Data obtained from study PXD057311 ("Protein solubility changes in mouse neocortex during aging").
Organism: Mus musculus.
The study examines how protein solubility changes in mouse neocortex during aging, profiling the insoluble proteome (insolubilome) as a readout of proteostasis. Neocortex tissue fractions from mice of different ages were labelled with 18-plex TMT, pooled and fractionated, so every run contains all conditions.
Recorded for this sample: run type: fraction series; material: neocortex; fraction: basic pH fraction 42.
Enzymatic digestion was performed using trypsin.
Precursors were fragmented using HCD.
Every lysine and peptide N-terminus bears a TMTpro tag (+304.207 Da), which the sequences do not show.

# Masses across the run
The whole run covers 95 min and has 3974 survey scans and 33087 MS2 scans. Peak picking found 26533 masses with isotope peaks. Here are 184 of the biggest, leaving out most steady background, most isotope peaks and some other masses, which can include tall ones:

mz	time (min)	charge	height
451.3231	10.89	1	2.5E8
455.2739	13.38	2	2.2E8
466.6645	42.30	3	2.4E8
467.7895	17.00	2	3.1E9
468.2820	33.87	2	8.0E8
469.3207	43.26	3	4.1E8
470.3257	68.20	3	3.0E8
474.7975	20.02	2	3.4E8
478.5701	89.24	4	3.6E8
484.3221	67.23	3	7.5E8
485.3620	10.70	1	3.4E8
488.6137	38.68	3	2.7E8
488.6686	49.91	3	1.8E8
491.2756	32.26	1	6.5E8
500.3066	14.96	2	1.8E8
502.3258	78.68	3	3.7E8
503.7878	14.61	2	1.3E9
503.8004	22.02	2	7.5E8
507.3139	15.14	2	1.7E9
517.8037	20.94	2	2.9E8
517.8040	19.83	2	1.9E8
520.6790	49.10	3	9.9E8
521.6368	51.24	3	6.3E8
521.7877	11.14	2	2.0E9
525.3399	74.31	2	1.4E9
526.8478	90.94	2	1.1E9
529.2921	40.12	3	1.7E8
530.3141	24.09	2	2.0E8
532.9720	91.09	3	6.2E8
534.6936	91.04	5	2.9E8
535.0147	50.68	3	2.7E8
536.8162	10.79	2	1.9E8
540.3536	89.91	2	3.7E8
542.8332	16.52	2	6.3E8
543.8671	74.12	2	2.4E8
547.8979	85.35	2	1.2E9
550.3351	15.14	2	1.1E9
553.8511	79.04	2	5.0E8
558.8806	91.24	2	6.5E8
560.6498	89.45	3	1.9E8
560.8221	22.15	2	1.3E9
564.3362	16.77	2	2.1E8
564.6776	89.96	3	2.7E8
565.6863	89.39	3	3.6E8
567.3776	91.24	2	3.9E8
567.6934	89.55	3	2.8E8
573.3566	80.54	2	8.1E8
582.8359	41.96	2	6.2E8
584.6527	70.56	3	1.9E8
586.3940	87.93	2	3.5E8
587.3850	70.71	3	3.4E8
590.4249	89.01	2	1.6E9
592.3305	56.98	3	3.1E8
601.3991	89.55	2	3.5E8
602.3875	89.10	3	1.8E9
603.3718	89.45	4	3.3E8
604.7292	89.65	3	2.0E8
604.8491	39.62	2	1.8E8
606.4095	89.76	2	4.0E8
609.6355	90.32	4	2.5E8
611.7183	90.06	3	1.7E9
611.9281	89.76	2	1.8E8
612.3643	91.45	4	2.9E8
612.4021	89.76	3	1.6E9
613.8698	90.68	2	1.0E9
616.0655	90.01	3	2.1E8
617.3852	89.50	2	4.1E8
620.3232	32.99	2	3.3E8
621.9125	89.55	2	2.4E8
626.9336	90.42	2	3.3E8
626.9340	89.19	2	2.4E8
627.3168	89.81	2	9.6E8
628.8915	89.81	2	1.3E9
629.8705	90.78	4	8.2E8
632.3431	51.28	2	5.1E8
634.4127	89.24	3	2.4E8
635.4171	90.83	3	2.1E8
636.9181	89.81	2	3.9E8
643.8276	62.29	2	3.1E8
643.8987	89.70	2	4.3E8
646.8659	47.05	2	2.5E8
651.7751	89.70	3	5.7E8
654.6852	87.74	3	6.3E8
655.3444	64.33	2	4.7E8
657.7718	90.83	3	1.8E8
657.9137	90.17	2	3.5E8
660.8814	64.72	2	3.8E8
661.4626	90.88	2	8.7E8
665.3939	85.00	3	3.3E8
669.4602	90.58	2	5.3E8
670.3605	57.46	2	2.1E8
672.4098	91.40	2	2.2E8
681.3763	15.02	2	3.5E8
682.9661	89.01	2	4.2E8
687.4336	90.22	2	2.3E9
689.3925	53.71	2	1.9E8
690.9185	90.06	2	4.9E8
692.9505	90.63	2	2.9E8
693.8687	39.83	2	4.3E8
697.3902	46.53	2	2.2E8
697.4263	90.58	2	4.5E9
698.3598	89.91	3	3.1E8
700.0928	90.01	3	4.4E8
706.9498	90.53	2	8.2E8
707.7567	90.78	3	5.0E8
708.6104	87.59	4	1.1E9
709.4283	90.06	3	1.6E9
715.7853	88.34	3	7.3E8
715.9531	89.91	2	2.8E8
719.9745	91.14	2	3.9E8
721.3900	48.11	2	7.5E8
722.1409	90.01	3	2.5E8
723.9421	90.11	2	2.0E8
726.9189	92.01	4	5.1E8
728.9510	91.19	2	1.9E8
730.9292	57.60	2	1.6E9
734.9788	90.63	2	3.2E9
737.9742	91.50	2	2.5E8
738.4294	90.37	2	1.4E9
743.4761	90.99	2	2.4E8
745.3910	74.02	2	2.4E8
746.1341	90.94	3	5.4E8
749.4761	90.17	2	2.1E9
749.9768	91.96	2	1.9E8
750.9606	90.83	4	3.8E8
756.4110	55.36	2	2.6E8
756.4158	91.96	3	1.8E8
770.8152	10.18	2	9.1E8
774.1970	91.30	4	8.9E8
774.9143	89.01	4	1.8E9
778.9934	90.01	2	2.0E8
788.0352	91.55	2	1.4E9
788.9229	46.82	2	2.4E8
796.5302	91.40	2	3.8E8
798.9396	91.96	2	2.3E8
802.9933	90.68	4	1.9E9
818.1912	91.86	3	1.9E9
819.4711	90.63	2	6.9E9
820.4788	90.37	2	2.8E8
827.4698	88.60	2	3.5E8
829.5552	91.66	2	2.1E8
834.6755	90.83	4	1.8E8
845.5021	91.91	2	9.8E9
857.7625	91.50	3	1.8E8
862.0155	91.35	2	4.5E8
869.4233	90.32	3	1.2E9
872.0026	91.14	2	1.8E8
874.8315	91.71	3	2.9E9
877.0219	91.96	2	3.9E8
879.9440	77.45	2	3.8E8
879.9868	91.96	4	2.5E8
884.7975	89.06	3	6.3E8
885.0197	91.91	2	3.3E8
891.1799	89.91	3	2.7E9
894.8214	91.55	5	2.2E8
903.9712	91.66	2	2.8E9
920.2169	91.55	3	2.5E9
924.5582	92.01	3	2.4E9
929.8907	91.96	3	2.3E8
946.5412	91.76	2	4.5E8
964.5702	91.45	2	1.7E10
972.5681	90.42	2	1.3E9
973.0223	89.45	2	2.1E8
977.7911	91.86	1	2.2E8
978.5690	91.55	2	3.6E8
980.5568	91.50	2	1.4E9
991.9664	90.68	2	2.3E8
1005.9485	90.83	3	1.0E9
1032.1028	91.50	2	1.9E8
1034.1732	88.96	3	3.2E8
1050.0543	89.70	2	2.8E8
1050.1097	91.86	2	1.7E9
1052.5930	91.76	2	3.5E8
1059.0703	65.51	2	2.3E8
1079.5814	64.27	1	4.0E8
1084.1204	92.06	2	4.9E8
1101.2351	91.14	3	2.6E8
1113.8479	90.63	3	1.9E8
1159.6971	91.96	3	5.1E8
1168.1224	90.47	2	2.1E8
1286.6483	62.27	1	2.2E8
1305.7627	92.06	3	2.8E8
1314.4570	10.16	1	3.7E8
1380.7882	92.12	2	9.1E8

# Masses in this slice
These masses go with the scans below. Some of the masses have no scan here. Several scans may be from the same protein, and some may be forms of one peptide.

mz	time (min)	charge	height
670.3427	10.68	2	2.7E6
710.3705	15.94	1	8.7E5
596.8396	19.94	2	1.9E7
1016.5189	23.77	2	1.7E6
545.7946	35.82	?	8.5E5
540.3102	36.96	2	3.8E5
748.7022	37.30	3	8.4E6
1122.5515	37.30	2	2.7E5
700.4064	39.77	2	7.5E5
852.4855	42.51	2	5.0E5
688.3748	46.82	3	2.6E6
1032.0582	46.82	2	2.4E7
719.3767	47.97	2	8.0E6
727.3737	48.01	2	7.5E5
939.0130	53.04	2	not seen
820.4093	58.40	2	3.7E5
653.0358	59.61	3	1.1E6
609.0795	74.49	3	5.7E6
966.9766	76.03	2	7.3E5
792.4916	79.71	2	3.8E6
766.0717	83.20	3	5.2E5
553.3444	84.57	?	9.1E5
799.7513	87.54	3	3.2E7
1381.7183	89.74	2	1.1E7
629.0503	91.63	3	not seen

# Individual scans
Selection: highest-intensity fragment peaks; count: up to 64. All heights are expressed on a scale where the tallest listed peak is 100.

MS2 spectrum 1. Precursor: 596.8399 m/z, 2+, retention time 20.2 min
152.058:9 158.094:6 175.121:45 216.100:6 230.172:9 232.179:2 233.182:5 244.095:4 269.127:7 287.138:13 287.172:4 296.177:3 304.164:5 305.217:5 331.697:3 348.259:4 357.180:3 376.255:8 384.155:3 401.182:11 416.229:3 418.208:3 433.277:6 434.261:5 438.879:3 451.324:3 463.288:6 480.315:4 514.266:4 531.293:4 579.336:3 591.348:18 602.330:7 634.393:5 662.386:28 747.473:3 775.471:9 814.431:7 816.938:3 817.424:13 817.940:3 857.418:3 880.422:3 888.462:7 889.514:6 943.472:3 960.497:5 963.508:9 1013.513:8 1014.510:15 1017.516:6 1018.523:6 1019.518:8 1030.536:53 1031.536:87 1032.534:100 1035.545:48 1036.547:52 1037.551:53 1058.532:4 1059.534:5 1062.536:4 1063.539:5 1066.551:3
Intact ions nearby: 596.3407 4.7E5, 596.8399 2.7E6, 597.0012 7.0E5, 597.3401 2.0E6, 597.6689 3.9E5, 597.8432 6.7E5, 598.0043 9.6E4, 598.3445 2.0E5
Explained peaks: {"y1-NH3": 158.094, "y1": 175.121, "y2-NH3": 287.138, "y2": 304.164, "intact tag": 305.217, "a1": 348.259, "int LNE": 357.180, "b1": 376.255, "y3-NH3": 401.182, "y3": 418.208, "b2": 463.288, "y4-NH3": 514.266, "y4": 531.293, "b3": 591.348, "y5": 602.330, "a4": 634.393, "b4": 662.386, "a5": 747.473, "b5": 775.471, "y7": 817.424, "b6": 889.514}
Leading candidate: ASQALNER (99%)
Source protein: Syntaxin-binding protein 6 (Stxbp6, Q8R3T5)

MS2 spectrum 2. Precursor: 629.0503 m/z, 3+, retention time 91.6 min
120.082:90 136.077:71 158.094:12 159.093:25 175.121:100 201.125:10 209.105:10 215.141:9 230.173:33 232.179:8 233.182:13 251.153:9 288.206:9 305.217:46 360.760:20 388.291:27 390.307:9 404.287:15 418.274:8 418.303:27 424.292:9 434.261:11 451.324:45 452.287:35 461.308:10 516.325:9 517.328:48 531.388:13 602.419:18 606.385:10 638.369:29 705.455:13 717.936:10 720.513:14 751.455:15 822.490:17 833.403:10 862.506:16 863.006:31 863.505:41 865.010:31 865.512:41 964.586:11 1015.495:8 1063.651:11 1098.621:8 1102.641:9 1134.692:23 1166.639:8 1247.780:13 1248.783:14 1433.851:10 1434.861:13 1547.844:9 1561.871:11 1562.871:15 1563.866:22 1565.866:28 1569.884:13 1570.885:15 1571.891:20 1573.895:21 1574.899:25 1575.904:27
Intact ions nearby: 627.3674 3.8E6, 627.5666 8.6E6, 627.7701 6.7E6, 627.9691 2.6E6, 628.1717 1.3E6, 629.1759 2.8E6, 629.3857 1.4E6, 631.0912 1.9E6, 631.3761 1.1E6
Explained peaks: {"immonium F": 120.082, "y1-NH3": 158.094, "immonium W": 159.093, "y1": 175.121, "intact tag": 305.217, "y3^2": 360.760, "y4^2": 418.274, "a1": 424.292, "b1": 452.287, "b2": 638.369, "y3": 720.513, "b3": 751.455, "b4": 822.490, "y5": 964.586, "y6": 1063.651, "y7": 1134.692, "y8": 1247.780, "y8 M+1": 1248.783, "y9": 1433.851, "y9 M+1": 1434.861}
Leading candidate: FWLAVEDLKR (99%)
Source protein: Regulator of G-protein signaling 7 (Rgs7, O54829)

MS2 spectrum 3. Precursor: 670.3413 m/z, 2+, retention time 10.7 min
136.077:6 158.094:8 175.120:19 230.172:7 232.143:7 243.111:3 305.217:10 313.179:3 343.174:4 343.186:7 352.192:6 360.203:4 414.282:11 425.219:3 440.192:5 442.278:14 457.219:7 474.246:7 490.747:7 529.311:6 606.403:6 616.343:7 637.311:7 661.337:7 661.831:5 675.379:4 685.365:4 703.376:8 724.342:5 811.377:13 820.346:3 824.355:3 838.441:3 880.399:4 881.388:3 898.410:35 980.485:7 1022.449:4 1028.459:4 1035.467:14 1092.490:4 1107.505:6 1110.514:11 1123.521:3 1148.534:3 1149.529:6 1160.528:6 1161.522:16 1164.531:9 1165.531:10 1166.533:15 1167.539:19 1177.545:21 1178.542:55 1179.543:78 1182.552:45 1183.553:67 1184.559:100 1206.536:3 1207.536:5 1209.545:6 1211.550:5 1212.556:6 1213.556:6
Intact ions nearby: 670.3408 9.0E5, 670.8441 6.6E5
Explained peaks: {"immonium Y": 136.077, "y1-NH3": 158.094, "y1": 175.120, "y2": 232.143, "intact tag": 305.217, "y3-NH3": 343.174, "b4-H2O^2": 343.186, "b4^2": 352.192, "y3": 360.203, "a1": 414.282, "b1": 442.278, "y4-NH3": 457.219, "y4": 474.246, "b6^2": 490.747, "b2": 529.311, "b3": 616.343, "y5": 637.311, "precursor-H2O^2": 661.337, "precursor-NH3^2": 661.831, "a4": 675.379, "b4-H2O": 685.365, "b4": 703.376, "y6": 724.342, "y7": 811.377, "y8-H2O": 880.399, "y8-NH3": 881.388, "y8": 898.410, "b6": 980.485, "b8-NH3": 1148.534}
Leading candidate: HSSSYNQGR (99%)
Source protein: Synaptoporin (Synpr, Q8BGN8)

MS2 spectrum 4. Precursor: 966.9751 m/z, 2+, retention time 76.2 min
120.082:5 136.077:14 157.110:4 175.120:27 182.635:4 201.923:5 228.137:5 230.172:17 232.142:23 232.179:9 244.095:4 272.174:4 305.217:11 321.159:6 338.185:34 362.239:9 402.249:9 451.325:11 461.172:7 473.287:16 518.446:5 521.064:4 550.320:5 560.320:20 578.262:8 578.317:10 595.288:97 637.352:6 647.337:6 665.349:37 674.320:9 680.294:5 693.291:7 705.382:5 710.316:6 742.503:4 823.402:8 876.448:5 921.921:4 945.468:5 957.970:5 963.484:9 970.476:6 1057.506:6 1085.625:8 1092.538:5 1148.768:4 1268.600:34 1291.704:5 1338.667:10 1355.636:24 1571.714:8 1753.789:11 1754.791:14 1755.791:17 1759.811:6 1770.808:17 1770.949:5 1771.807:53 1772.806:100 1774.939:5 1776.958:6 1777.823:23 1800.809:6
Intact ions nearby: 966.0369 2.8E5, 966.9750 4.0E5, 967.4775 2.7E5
Explained peaks: {"immonium F": 120.082, "immonium Y": 136.077, "y1-H2O": 157.110, "y1": 175.120, "int DQ": 244.095, "intact tag": 305.217, "y2-NH3": 321.159, "y2": 338.185, "b1": 362.239, "a3": 550.320, "y4-NH3": 578.262, "b3": 578.317, "y4": 595.288, "a4": 637.352, "b4-H2O": 647.337, "b4": 665.349, "int PNSFLD": 674.320, "y5-NH3": 693.291, "y5": 710.316, "y6": 823.402, "b6": 876.448, "b7-H2O": 945.468, "precursor-H2O^2": 957.970, "b7": 963.484, "y7": 970.476, "y8": 1057.506, "b8-H2O": 1092.538, "y10": 1268.600, "b10": 1338.667, "y11": 1355.636, "y13": 1571.714}
Leading candidate: GSESPNSFLDQEYR (99%)
Source protein: Connector enhancer of kinase suppressor of ras 2 (Cnksr2, Q80YA9)

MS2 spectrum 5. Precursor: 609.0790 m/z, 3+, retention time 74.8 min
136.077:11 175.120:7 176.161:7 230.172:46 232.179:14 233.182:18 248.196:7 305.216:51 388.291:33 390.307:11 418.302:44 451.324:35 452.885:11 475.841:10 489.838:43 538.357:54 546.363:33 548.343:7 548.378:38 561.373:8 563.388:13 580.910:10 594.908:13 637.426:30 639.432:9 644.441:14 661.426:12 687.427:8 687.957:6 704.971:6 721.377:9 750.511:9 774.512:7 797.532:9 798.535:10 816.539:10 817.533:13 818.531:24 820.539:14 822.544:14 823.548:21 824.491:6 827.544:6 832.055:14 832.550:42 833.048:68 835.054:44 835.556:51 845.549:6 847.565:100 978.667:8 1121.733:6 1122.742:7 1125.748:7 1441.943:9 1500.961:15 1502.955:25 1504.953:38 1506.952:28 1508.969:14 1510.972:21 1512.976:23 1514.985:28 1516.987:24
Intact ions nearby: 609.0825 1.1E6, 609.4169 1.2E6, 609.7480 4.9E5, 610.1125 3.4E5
Explained peaks: {"intact tag": 305.216, "a1": 390.307, "b1": 418.302, "y1": 451.324, "b3^2": 489.838, "y2": 538.357, "b2": 546.363, "b5^2": 594.908, "y3": 637.426, "b6^2": 644.441, "b7^2": 687.957, "y4": 750.511, "y5": 847.565, "b3": 978.667}
Leading candidate: LQKPLVSK (99%)
Source protein: PDZ domain-containing protein 2 (Pdzd2, E9Q1M1)
Likely interfering peptide: GSVLLAKPK/3 at m/z 609.08, with b3 548.343, y2 548.378, b4 661.426, b5 774.512, b6 845.549

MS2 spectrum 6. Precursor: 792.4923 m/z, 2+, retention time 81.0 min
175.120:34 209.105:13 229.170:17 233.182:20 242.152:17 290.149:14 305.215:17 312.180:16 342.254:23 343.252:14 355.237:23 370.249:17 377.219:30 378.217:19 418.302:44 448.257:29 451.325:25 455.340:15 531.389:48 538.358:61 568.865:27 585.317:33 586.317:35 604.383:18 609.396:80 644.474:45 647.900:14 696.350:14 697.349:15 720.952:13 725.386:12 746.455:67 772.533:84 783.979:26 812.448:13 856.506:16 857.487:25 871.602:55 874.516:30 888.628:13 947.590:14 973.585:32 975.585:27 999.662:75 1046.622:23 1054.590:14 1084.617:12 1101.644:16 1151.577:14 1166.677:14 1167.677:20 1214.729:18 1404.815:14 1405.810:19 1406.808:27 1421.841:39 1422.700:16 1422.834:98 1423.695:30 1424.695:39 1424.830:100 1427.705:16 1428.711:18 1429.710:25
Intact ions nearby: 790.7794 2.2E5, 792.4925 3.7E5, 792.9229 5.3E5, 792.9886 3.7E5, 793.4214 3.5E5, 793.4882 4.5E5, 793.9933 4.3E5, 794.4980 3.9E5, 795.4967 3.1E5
Explained peaks: no assignments
Leading candidate: no confident match

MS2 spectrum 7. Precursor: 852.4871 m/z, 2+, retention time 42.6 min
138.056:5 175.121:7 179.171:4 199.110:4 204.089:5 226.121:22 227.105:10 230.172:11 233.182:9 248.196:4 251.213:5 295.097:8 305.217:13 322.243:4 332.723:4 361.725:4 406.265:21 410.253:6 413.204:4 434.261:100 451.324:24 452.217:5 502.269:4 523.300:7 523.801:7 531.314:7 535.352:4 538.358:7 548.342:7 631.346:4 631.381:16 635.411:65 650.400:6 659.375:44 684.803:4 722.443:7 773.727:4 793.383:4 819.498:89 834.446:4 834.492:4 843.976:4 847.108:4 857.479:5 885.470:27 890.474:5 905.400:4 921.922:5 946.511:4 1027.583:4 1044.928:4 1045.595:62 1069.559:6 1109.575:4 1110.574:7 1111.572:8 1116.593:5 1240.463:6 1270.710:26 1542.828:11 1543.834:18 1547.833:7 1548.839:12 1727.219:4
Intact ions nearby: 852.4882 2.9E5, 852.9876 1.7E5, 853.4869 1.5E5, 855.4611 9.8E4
Explained peaks: {"int PE-CO": 199.110, "int PQ": 226.121, "int PE": 227.105, "intact tag": 305.217, "a1": 406.265, "y5^2": 410.253, "b1": 434.261, "y1": 451.324, "int PQPE": 452.217, "y7^2": 523.300, "y7^2 M+1": 523.801, "b2": 531.314, "y2": 538.358, "a3": 631.381, "y3": 635.411, "b3": 659.375, "y4": 722.443, "y5": 819.498, "precursor-NH3^2": 843.976, "a5": 857.479, "b5": 885.470, "y7-H2O": 1027.583, "y7": 1045.595, "b7": 1069.559, "y9": 1270.710}
Leading candidate: EPQPEPSPSK (99%)
Source protein: Isoform 12 of Potassium voltage-gated channel subfamily KQT member 2 (Kcnq2, Q9Z351-12)

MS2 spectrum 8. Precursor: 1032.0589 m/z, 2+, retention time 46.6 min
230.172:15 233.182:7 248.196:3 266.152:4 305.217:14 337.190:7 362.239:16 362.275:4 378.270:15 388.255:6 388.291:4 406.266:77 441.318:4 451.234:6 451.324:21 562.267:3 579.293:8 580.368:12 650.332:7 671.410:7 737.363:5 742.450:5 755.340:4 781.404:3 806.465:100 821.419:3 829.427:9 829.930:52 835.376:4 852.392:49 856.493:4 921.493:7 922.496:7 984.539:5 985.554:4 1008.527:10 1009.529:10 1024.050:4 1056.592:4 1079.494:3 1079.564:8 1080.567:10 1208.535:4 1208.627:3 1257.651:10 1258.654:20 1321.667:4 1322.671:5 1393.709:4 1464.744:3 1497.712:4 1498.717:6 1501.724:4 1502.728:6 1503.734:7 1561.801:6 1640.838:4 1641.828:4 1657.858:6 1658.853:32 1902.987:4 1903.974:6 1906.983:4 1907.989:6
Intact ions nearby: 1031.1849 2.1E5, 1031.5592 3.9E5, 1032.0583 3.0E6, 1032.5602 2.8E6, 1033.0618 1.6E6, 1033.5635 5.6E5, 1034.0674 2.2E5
Explained peaks: {"int PPA": 266.152, "intact tag": 305.217, "int PPAA": 337.190, "a1": 378.270, "b1": 406.266, "int PPAAN": 451.234, "y1": 451.324, "int PPAANQ": 579.293, "y2": 580.368, "b4": 671.410, "b5": 742.450, "y4": 806.465, "y13^2": 829.427, "b6": 856.493, "y5": 921.493, "y5 M+1": 922.496, "y6": 1008.527, "y6 M+1": 1009.529, "y7": 1079.564, "y7 M+1": 1080.567, "b10": 1257.651, "y9": 1321.667, "y9 M+1": 1322.671, "y13-NH3": 1640.838, "y13-NH3 M+1": 1641.828, "y13": 1657.858}
Leading candidate: TPPAANQASDPEEK (99%)
Source protein: Purkinje cell protein 4-like protein 1 (Pcp4l1, Q6W8Q3)

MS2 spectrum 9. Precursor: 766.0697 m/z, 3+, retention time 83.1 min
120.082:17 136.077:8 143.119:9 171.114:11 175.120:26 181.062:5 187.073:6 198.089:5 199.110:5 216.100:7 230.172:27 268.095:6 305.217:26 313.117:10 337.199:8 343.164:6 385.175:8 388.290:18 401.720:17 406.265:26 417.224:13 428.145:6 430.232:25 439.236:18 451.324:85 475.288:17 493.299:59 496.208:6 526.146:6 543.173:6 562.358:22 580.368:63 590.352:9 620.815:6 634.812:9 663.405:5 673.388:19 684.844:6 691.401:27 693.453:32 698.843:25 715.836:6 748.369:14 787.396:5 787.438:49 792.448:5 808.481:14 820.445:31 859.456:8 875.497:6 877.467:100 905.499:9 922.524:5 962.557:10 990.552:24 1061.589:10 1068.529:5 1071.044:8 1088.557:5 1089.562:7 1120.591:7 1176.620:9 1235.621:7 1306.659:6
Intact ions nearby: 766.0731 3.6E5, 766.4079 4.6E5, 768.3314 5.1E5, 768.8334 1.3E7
Explained peaks: {"immonium F": 120.082, "y1": 175.120, "intact tag": 305.217, "b8^2": 634.812, "b9^2": 698.843, "y7": 787.438}
Leading candidate: REESEEGFQIPATITER (90%)
Source protein: Serine/threonine-protein kinase DCLK1 (Dclk1, Q9JLM8)

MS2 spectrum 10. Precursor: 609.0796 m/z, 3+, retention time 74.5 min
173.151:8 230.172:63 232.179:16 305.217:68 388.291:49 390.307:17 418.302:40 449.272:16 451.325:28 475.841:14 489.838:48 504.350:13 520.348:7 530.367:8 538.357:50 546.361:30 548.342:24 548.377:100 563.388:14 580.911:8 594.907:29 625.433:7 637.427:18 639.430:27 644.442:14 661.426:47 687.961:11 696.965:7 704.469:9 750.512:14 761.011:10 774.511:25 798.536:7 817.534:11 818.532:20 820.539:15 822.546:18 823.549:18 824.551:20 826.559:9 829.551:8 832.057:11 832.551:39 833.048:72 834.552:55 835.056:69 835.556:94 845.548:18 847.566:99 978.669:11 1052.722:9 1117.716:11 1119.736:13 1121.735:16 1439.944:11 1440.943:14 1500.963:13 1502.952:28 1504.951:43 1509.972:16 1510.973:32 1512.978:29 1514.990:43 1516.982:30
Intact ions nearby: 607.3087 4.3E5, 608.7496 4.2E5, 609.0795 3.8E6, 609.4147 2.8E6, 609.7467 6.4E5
Same precursor as scan 5 and at about the same time. Shared peaks include that scan's b5^2, b6^2, b7^2, y1, y2, y3, y4 and y5.
Explained peaks: {"intact tag": 305.217, "a1": 390.307, "b1": 418.302, "y1": 451.325, "b3^2": 489.838, "y2-H2O": 520.348, "y2": 538.357, "b2": 546.361, "b5^2": 594.907, "y3": 637.427, "b6^2": 644.442, "b7^2": 687.961, "y7^2": 704.469, "y4": 750.512, "y5-H2O": 829.551, "y5": 847.566, "b3": 978.669}
Leading candidate: LQKPLVSK (99%)
Source protein: PDZ domain-containing protein 2 (Pdzd2, E9Q1M1)
Likely interfering peptide: GSVLLAKPK/3 at m/z 609.08, with b2 449.272, b3 548.342, y2 548.377, b4 661.426, b5 774.511, b6 845.548

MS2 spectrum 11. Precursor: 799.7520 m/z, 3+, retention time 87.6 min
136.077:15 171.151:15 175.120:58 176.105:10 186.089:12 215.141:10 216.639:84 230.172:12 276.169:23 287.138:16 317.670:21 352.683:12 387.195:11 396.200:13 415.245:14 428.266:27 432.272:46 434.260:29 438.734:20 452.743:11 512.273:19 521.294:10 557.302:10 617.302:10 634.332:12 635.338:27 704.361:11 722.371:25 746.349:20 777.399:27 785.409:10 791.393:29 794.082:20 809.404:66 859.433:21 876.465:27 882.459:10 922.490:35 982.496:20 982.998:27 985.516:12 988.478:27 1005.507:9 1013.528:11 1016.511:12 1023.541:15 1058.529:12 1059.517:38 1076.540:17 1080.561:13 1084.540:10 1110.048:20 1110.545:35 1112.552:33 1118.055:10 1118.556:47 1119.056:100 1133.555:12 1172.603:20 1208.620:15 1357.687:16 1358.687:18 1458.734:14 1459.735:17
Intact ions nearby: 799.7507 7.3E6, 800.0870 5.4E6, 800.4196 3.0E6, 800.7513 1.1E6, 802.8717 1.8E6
Explained peaks: {"y1": 175.120, "int GQ": 186.089, "int LT": 215.141, "y3^2": 216.639, "y2": 276.169, "int TGQ": 287.138, "y5^2": 317.670, "y3-NH3": 415.245, "y3": 432.272, "b1": 434.260, "y7^2": 438.734, "b2": 521.294, "y5-NH3": 617.302, "y5": 634.332, "b3": 635.338, "b4-H2O": 704.361, "b4": 722.371, "y6-NH3": 746.349, "b5-H2O": 791.393, "precursor-NH3^3": 794.082, "b5": 809.404, "y7-NH3": 859.433, "y7": 876.465, "b6": 922.490, "y18^2": 982.496, "y18^2 M+1": 982.998, "y8-NH3": 988.478, "y8": 1005.507, "b7": 1023.541, "y9-H2O": 1058.529, "y9-NH3": 1059.517, "y9": 1076.540, "b8": 1080.561, "y10-NH3": 1172.603, "b9": 1208.620, "y12-NH3": 1357.687, "y12-NH3 M+1": 1358.687, "y13-NH3": 1458.734, "y13-NH3 M+1": 1459.735}
Leading candidate: ESNSSLTGQLAELESDRTR (99%)
Source protein: Coiled-coil domain-containing protein 136 (Ccdc136, Q3TVA9)

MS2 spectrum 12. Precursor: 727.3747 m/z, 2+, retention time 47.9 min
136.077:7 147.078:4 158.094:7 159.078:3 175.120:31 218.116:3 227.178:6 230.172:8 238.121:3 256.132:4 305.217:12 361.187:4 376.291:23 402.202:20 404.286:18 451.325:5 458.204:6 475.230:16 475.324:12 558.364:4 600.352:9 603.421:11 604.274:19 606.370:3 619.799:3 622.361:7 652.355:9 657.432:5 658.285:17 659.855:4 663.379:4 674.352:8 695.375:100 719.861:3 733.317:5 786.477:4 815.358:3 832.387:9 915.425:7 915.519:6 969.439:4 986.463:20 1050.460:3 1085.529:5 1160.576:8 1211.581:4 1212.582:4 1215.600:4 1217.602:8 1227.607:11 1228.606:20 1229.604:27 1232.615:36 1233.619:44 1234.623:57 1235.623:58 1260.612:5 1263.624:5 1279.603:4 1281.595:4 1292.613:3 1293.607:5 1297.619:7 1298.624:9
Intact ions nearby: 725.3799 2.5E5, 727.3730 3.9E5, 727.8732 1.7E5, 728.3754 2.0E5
Explained peaks: {"y1-NH3": 158.094, "y1": 175.120, "intact tag": 305.217, "y3": 361.187, "a1": 376.291, "b1": 404.286, "y4-NH3": 458.204, "y4": 475.230, "b2": 475.324, "b3-CH4SO": 558.364, "y5": 604.274, "b3": 622.361, "b4-CH4SO": 657.432, "precursor-CH4SO^2": 695.375, "y6": 733.317, "b5-CH4SO": 786.477, "y7-NH3": 815.358, "y7": 832.387, "y8-CH4SO": 915.425, "b6-CH4SO": 915.519, "y9-CH4SO": 986.463, "y9": 1050.460}
Leading candidate: VAM[Oxidation]VEENGER (99%)
Source protein: NudC domain-containing protein 3 (Nudcd3, Q8R1N4)

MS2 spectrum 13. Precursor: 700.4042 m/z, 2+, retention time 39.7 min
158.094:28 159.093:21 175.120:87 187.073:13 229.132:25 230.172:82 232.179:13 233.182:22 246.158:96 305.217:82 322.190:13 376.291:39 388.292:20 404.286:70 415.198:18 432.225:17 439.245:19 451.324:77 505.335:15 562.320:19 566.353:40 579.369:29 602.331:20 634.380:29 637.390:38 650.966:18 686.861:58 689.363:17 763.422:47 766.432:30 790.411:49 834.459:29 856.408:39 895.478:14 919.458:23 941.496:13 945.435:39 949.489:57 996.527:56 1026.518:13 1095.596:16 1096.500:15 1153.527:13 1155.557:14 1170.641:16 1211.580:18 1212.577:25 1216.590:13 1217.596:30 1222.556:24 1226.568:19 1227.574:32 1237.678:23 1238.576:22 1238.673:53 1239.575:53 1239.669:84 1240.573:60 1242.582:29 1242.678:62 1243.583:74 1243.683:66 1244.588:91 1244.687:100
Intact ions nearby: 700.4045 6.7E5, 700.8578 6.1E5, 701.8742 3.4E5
Explained peaks: {"intact tag": 305.217, "a1": 376.291, "b1": 404.286, "y1": 451.324, "b2": 505.335, "y2": 566.353, "b3": 634.380, "y3": 637.390, "b4": 763.422, "y4": 766.432, "b5": 834.459, "y5": 895.478, "b6": 949.489, "y6": 996.527}
Leading candidate: VTEEADK (99%)
Source protein: Dystonin (Dst, Q91ZU6)

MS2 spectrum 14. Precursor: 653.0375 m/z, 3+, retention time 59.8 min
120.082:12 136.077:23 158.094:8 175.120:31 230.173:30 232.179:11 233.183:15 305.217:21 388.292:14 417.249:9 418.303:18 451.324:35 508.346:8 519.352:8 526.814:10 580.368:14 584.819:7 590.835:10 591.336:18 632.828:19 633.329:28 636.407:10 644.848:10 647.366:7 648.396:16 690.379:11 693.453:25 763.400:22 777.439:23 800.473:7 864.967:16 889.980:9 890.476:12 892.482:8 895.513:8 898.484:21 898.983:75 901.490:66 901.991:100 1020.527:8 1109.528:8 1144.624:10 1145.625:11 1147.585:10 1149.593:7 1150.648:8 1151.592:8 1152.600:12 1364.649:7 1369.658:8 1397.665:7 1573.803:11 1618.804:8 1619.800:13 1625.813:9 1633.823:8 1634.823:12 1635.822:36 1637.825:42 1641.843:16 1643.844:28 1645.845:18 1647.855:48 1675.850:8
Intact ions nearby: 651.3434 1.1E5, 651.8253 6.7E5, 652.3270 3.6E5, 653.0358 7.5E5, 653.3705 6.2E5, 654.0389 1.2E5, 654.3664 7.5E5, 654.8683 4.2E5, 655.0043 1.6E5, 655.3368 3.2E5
Explained peaks: {"intact tag": 305.217, "b1": 418.303, "y1": 451.324, "b2": 519.352, "y2": 580.368, "y7^2": 590.835, "b8^2": 632.828, "b8^2 M+1": 633.329, "precursor-NH3^3": 647.366, "b3": 648.396, "y3": 693.453, "b4": 777.439, "y5": 895.513}
Leading candidate: LTEEERSDLEK (99%)
Source protein: Dystonin (Dst, Q91ZU6)

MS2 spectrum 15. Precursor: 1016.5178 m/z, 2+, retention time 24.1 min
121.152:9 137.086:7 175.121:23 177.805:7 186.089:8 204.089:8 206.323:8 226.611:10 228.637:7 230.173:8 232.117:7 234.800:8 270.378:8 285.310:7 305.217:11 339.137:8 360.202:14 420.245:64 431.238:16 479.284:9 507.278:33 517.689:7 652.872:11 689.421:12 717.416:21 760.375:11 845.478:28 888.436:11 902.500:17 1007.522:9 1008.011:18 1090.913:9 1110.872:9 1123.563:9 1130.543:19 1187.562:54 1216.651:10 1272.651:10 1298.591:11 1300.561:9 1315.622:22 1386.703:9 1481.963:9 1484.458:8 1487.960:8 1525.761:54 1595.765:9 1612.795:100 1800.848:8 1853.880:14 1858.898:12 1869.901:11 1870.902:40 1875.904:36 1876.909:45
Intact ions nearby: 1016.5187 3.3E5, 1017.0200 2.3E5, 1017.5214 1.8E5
Explained peaks: {"y1": 175.121, "int QG": 186.089, "intact tag": 305.217, "y3": 360.202, "b1": 420.245, "y4": 431.238, "a2": 479.284, "b2": 507.278, "a4": 689.421, "b4": 717.416, "y7": 760.375, "b5": 845.478, "y8": 888.436, "b6": 902.500, "precursor-H2O^2": 1007.522, "precursor-NH3^2": 1008.011, "y11": 1130.543, "y12": 1187.562, "b10": 1272.651, "y13-NH3": 1298.591, "y13": 1315.622, "b11": 1386.703, "y15": 1525.761, "y16-NH3": 1595.765, "y16": 1612.795}
Leading candidate: DSPLQGGGQQNSQAGQR (99%)
Source protein: non-specific serine/threonine protein kinase (mKIAA0687, Q6ZQ68)

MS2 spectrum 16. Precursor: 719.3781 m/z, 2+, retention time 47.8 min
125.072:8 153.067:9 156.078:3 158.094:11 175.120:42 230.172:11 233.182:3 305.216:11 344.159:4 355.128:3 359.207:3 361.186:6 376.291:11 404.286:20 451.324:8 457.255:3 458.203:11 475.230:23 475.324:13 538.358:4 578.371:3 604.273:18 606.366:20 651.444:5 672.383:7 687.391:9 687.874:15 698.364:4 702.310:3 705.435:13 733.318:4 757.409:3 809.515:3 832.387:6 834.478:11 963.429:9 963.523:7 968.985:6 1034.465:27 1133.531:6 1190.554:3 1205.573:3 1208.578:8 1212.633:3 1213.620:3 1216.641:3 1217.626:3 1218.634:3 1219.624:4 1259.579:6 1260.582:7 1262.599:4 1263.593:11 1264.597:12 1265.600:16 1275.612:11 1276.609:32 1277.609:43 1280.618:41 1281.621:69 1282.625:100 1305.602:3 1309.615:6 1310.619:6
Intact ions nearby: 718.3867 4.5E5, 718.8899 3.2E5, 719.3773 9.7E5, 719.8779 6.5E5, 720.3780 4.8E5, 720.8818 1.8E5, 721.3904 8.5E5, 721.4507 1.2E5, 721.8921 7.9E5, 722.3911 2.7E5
Compared with scan 12, the neutral mass is about 15.99 Da lighter. Shared peaks include that scan's b1, b2, y1, y3, y4, y5, y6 and y7. Moved by the same mass: scan 12's b3 to 606.366, y9 to 1034.465.
Explained peaks: {"y1-NH3": 158.094, "y1": 175.120, "intact tag": 305.216, "y3-NH3": 344.159, "y3": 361.186, "a1": 376.291, "b1": 404.286, "y4-NH3": 458.203, "y4": 475.230, "b2": 475.324, "a3": 578.371, "y5": 604.273, "b3": 606.366, "b4": 705.435, "y6": 733.318, "y7": 832.387, "b5": 834.478, "y8": 963.429, "b6": 963.523, "y9": 1034.465}
Leading candidate: VAMVEENGER (99%)
Source protein: NudC domain-containing protein 3 (Nudcd3, Q8R1N4)

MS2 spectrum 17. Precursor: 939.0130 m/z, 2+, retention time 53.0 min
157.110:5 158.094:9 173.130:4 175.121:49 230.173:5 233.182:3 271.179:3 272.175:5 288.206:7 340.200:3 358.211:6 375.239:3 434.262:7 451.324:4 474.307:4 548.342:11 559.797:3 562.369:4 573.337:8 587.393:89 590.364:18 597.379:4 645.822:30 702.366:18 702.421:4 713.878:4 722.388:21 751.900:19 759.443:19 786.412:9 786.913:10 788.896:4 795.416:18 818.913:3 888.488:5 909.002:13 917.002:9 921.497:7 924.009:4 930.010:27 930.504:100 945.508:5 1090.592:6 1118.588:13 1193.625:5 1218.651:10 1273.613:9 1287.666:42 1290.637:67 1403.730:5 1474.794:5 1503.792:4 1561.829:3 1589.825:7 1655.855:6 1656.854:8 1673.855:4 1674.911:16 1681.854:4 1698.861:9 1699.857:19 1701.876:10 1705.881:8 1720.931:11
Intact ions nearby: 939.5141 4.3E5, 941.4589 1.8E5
Explained peaks: {"y1-H2O": 157.110, "y1-NH3": 158.094, "y1": 175.121, "y2-NH3": 271.179, "y2": 288.206, "y3-NH3": 358.211, "y3": 375.239, "b1": 434.262, "y4": 474.307, "b8^2": 559.797, "a2": 562.369, "b2-NH3": 573.337, "y5": 587.393, "b2": 590.364, "b10^2": 645.822, "b11^2": 702.366, "y6": 702.421, "y14-NH3^2": 713.878, "y14^2": 722.388, "b12^2": 751.900, "y7": 759.443, "b13-H2O^2": 786.412, "b13-H2O^2 M+1": 786.913, "b13^2": 795.416, "y8": 888.488, "precursor-H2O^2": 930.010, "precursor-NH3^2": 930.504, "y9": 945.508, "a8": 1090.592, "b8": 1118.588, "b10-NH3": 1273.613, "y13": 1287.666, "b10": 1290.637, "b11": 1403.730, "a13": 1561.829, "b13": 1589.825}
Leading candidate: ERPGSTGEGDLVSLR (99%)
Source protein: G protein-regulated inducer of neurite outgrowth 1 (Gprin1, Q3UNH4)

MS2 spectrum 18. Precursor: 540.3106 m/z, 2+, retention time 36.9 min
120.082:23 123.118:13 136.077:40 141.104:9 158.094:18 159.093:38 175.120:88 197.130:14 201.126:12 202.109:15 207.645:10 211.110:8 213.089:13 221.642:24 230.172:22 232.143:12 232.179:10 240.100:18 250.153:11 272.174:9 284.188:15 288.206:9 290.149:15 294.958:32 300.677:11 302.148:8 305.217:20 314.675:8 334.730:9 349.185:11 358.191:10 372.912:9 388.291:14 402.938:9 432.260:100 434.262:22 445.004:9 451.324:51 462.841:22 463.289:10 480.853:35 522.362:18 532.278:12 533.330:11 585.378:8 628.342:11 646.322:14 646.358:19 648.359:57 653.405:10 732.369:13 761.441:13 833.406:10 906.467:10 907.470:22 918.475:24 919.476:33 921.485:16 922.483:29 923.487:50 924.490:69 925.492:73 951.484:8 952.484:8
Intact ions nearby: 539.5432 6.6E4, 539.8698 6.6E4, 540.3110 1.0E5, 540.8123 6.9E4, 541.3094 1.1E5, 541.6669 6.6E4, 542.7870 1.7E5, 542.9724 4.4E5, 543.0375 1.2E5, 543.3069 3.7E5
Explained peaks: {"y1-NH3": 158.094, "y1": 175.120, "y2": 232.143, "y3-NH3": 302.148, "intact tag": 305.217, "y6-H2O^2": 314.675, "y4": 432.260, "b1": 434.262, "b2": 533.330, "y6-H2O": 628.342, "y6": 646.358, "b3": 648.359, "b4": 761.441}
Leading candidate: EVDLSGR (85%)
Source protein: Thrombospondin type-1 domain-containing protein 7B (Thsd7b, Q6P4U0)

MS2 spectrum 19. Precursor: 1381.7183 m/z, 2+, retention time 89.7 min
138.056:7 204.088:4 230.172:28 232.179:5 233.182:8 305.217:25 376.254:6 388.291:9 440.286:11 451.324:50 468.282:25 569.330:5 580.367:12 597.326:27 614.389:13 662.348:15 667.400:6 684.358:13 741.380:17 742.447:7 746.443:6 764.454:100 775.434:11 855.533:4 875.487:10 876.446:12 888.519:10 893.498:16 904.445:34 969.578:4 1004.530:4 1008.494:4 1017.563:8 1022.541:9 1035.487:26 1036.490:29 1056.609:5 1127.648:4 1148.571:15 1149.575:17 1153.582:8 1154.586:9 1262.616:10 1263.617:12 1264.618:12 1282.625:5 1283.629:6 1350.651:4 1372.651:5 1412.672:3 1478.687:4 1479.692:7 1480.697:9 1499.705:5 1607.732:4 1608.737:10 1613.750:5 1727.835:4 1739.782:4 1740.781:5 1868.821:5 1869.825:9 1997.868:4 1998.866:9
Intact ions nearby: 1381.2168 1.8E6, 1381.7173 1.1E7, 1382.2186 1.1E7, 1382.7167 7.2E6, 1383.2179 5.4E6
Explained peaks: {"intact tag": 305.217, "b1": 376.254, "y1": 451.324, "y2": 614.389, "b4": 662.348, "y3": 742.447, "b5": 775.434, "y4": 855.533, "b6": 888.519, "y5": 969.578, "b7": 1017.563, "y6": 1056.609, "y7": 1127.648}
Leading candidate: AGNDLIESSEGEEASNLQYK (99%)
Source protein: Dystonin (Dst, Q91ZU6)

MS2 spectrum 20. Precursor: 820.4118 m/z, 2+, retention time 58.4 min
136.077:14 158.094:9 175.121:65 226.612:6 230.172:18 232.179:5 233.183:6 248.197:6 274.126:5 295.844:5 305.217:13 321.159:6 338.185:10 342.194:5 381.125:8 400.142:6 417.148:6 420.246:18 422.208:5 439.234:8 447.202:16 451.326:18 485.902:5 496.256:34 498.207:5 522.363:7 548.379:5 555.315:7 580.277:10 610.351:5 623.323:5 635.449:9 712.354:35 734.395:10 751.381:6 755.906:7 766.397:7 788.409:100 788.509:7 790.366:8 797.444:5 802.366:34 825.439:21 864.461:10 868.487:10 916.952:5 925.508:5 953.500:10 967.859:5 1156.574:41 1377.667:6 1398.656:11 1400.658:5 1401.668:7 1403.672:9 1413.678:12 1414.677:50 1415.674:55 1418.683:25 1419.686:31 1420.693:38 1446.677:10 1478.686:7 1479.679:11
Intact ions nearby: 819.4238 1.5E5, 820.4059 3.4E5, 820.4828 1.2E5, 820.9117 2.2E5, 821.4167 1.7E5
Explained peaks: {"immonium Y": 136.077, "y1-NH3": 158.094, "y1": 175.121, "intact tag": 305.217, "y2-NH3": 321.159, "y2": 338.185, "b1": 420.246, "y3-NH3": 422.208, "y3": 439.234, "a2": 555.315, "y5-CH4SO": 623.323, "b3": 712.354, "y6-CH4SO": 751.381, "precursor-CH4SO^2": 788.409, "a4": 797.444, "b4": 825.439, "y7-CH4SO": 864.461, "a5": 925.508, "b5": 953.500, "y9-CH4SO": 1156.574}
Leading candidate: DYELQTM[Oxidation]TYR (99%)
Source protein: Dystonin (Dst, Q91ZU6)

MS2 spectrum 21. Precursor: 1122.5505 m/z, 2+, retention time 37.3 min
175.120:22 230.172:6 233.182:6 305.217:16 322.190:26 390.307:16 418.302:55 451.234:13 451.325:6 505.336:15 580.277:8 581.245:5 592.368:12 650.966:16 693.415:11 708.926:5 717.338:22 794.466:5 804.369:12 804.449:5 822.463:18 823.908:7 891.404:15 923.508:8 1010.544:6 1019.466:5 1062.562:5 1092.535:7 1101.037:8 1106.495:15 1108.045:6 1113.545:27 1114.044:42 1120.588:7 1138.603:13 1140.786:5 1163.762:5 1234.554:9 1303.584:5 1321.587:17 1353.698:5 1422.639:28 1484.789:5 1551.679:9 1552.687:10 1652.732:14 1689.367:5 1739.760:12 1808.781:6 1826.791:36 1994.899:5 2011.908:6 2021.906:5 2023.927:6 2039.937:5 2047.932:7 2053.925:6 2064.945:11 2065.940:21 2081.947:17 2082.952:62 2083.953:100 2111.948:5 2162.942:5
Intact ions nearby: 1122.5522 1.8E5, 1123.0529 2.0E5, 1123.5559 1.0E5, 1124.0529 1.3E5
Explained peaks: {"y1": 175.120, "intact tag": 305.217, "y2": 322.190, "a1": 390.307, "b1": 418.302, "y3": 451.234, "b2": 505.336, "y4": 580.277, "b3": 592.368, "b4": 693.415, "y5": 717.338, "a5": 794.466, "y6": 804.369, "b5-H2O": 804.449, "b5": 822.463, "b13-H2O^2": 823.908, "y7": 891.404, "b6": 923.508, "b7": 1010.544, "y8": 1019.466, "y9": 1106.495, "precursor-H2O^2": 1113.545, "precursor-NH3^2": 1114.044, "b8-H2O": 1120.588, "b8": 1138.603, "y10": 1234.554, "y11-H2O": 1303.584, "y11": 1321.587, "b10": 1353.698, "y12": 1422.639, "y13": 1551.679, "y13 M+1": 1552.687, "y14": 1652.732, "y15": 1739.760, "y16-H2O": 1808.781, "y16": 1826.791}
Leading candidate: LSSTETSQSQSSHEEFR (99%)
Source protein: Connector enhancer of kinase suppressor of ras 2 (Cnksr2, Q80YA9)

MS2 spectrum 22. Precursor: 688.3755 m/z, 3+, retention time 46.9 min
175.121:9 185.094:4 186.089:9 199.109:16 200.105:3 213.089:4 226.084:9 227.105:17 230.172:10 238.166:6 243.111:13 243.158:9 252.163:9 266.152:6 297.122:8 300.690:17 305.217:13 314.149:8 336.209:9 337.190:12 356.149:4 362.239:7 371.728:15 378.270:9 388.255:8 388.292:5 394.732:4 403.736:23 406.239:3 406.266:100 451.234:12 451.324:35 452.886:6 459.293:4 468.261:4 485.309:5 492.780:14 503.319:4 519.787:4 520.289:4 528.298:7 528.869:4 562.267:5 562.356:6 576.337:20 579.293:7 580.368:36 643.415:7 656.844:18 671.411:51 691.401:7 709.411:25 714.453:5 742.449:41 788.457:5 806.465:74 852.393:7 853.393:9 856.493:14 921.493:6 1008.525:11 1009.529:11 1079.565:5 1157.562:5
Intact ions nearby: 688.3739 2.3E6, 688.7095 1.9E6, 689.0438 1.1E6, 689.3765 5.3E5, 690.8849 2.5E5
Same neutral mass as scan 8, in a different charge state and at about the same time. Recurring here: scan 8's b5, b6, y1, y2, y4, y5, y6 and y7.
Explained peaks: {"int DP-CO": 185.094, "int AN": 186.089, "int PE-CO": 199.109, "int QA": 200.105, "int DP": 213.089, "int PE": 227.105, "int NQ": 243.111, "int PPA": 266.152, "intact tag": 305.217, "int ANQ": 314.149, "int PPAA": 337.190, "int PEE": 356.149, "a1": 378.270, "y4-H2O^2": 394.732, "y4^2": 403.736, "b1": 406.266, "int PPAAN": 451.234, "y1": 451.324, "b2-H2O": 485.309, "b2": 503.319, "y2-H2O": 562.356, "int PPAANQ": 579.293, "y2": 580.368, "a4": 643.415, "b4": 671.411, "y3-H2O": 691.401, "y3": 709.411, "a5": 714.453, "b5": 742.449, "y4-H2O": 788.457, "y4": 806.465, "b6": 856.493, "y5": 921.493, "y6": 1008.525, "y6 M+1": 1009.529, "y7": 1079.565}
Leading candidate: TPPAANQASDPEEK (99%)
Source protein: Purkinje cell protein 4-like protein 1 (Pcp4l1, Q6W8Q3)

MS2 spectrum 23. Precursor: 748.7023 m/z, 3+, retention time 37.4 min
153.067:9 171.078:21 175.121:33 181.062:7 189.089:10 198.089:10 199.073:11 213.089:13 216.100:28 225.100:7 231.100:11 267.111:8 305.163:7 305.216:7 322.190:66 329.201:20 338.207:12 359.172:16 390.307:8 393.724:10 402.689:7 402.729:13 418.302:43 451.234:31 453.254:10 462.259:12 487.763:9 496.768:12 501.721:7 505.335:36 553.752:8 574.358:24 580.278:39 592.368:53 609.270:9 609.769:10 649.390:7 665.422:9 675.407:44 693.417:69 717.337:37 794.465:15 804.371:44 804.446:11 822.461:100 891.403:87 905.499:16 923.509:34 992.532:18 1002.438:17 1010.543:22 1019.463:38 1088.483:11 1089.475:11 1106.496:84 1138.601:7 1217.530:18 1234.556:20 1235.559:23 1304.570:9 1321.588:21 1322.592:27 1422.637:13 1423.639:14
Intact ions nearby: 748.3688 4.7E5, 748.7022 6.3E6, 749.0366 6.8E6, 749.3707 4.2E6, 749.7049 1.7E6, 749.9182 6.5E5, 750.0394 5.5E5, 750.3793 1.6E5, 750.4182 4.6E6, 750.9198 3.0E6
The same neutral mass as scan 21, in a different charge state and at about the same time. Shared peaks include that scan's y5, y6, y7, y8, y9, y10, y11 and y12.
Explained peaks: {"int ST-H2O": 171.078, "y1": 175.121, "int ST": 189.089, "int SQ-H2O": 198.089, "int TE-H2O": 213.089, "int SQ": 216.100, "int SH": 225.100, "int TE": 231.100, "int HE": 267.111, "y2-NH3": 305.163, "intact tag": 305.216, "y2": 322.190, "y5^2": 359.172, "a1": 390.307, "y6^2": 402.689, "b1": 418.302, "y3": 451.234, "y8-NH3^2": 501.721, "b2": 505.335, "y9^2": 553.752, "b3-H2O": 574.358, "y4": 580.278, "b3": 592.368, "y10-NH3^2": 609.270, "y10-NH3^2 M+1": 609.769, "a4": 665.422, "b4-H2O": 675.407, "b4": 693.417, "y5": 717.337, "a5": 794.465, "y6": 804.371, "b5-H2O": 804.446, "b5": 822.461, "y7": 891.403, "b6-H2O": 905.499, "b6": 923.509, "b7-H2O": 992.532, "y8-NH3": 1002.438, "b7": 1010.543, "y8": 1019.463, "y9-H2O": 1088.483, "y9-NH3": 1089.475, "y9": 1106.496, "b8": 1138.601, "y10-NH3": 1217.530, "y10": 1234.556, "y10 M+1": 1235.559, "y11-NH3": 1304.570, "y11": 1321.588, "y11 M+1": 1322.592, "y12": 1422.637, "y12 M+1": 1423.639}
Leading candidate: LSSTETSQSQSSHEEFR (99%)
Source protein: Connector enhancer of kinase suppressor of ras 2 (Cnksr2, Q80YA9)

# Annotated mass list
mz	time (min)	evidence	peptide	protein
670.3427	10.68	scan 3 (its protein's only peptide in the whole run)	HSSSYNQGR	Synpr (rests on one peptide)
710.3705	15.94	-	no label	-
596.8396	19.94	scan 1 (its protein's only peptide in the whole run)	ASQALNER	Stxbp6 (rests on one peptide)
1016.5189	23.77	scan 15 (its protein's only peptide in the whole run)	DSPLQGGGQQNSQAGQR	non-specific serine/threonine protein kinase (Q6ZQ68) (rests on one peptide)
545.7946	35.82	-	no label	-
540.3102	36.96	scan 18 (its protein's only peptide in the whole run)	EVDLSGR	Thsd7b (rests on one peptide)
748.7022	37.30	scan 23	LSSTETSQSQSSHEEFR	Cnksr2
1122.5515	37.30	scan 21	LSSTETSQSQSSHEEFR	Cnksr2
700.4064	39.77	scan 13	VTEEADK	Dst
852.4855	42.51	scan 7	EPQPEPSPSK	Kcnq2
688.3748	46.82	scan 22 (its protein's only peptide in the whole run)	TPPAANQASDPEEK	Pcp4l1 (rests on one peptide)
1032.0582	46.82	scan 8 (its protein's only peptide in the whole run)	TPPAANQASDPEEK	Pcp4l1 (rests on one peptide)
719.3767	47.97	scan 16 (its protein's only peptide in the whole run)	VAMVEENGER	Nudcd3 (rests on one peptide)
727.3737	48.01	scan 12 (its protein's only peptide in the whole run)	VAM[Oxidation]VEENGER	Nudcd3 (rests on one peptide)
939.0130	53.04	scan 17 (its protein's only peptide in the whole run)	ERPGSTGEGDLVSLR	Gprin1 (rests on one peptide)
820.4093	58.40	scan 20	DYELQTM[Oxidation]TYR	Dst
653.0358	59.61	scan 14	LTEEERSDLEK	Dst
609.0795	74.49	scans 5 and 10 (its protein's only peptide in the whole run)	LQKPLVSK	Pdzd2 (rests on one peptide)
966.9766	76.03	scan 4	GSESPNSFLDQEYR	Cnksr2
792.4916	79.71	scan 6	no label	-
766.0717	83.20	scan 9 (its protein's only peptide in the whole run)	REESEEGFQIPATITER	Dclk1 (rests on one peptide)
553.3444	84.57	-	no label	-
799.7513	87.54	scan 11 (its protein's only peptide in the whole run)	ESNSSLTGQLAELESDRTR	Ccdc136 (rests on one peptide)
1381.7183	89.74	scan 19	AGNDLIESSEGEEASNLQYK	Dst
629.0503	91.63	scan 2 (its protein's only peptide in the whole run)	FWLAVEDLKR	Rgs7 (rests on one peptide)

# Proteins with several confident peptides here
- Scans 4, 21 and 23: 2 peptides of Connector enhancer of kinase suppressor of ras 2 (Cnksr2, Q80YA9). These scans cover residues 387-400 and 730-746 of its 1032 residues.
- Scans 13, 14, 19 and 20: 4 peptides of Dystonin (Dst, Q91ZU6). These scans cover residues 1363-1372, 1505-1515, 6160-6166 and 6262-6281 of its 7393 residues.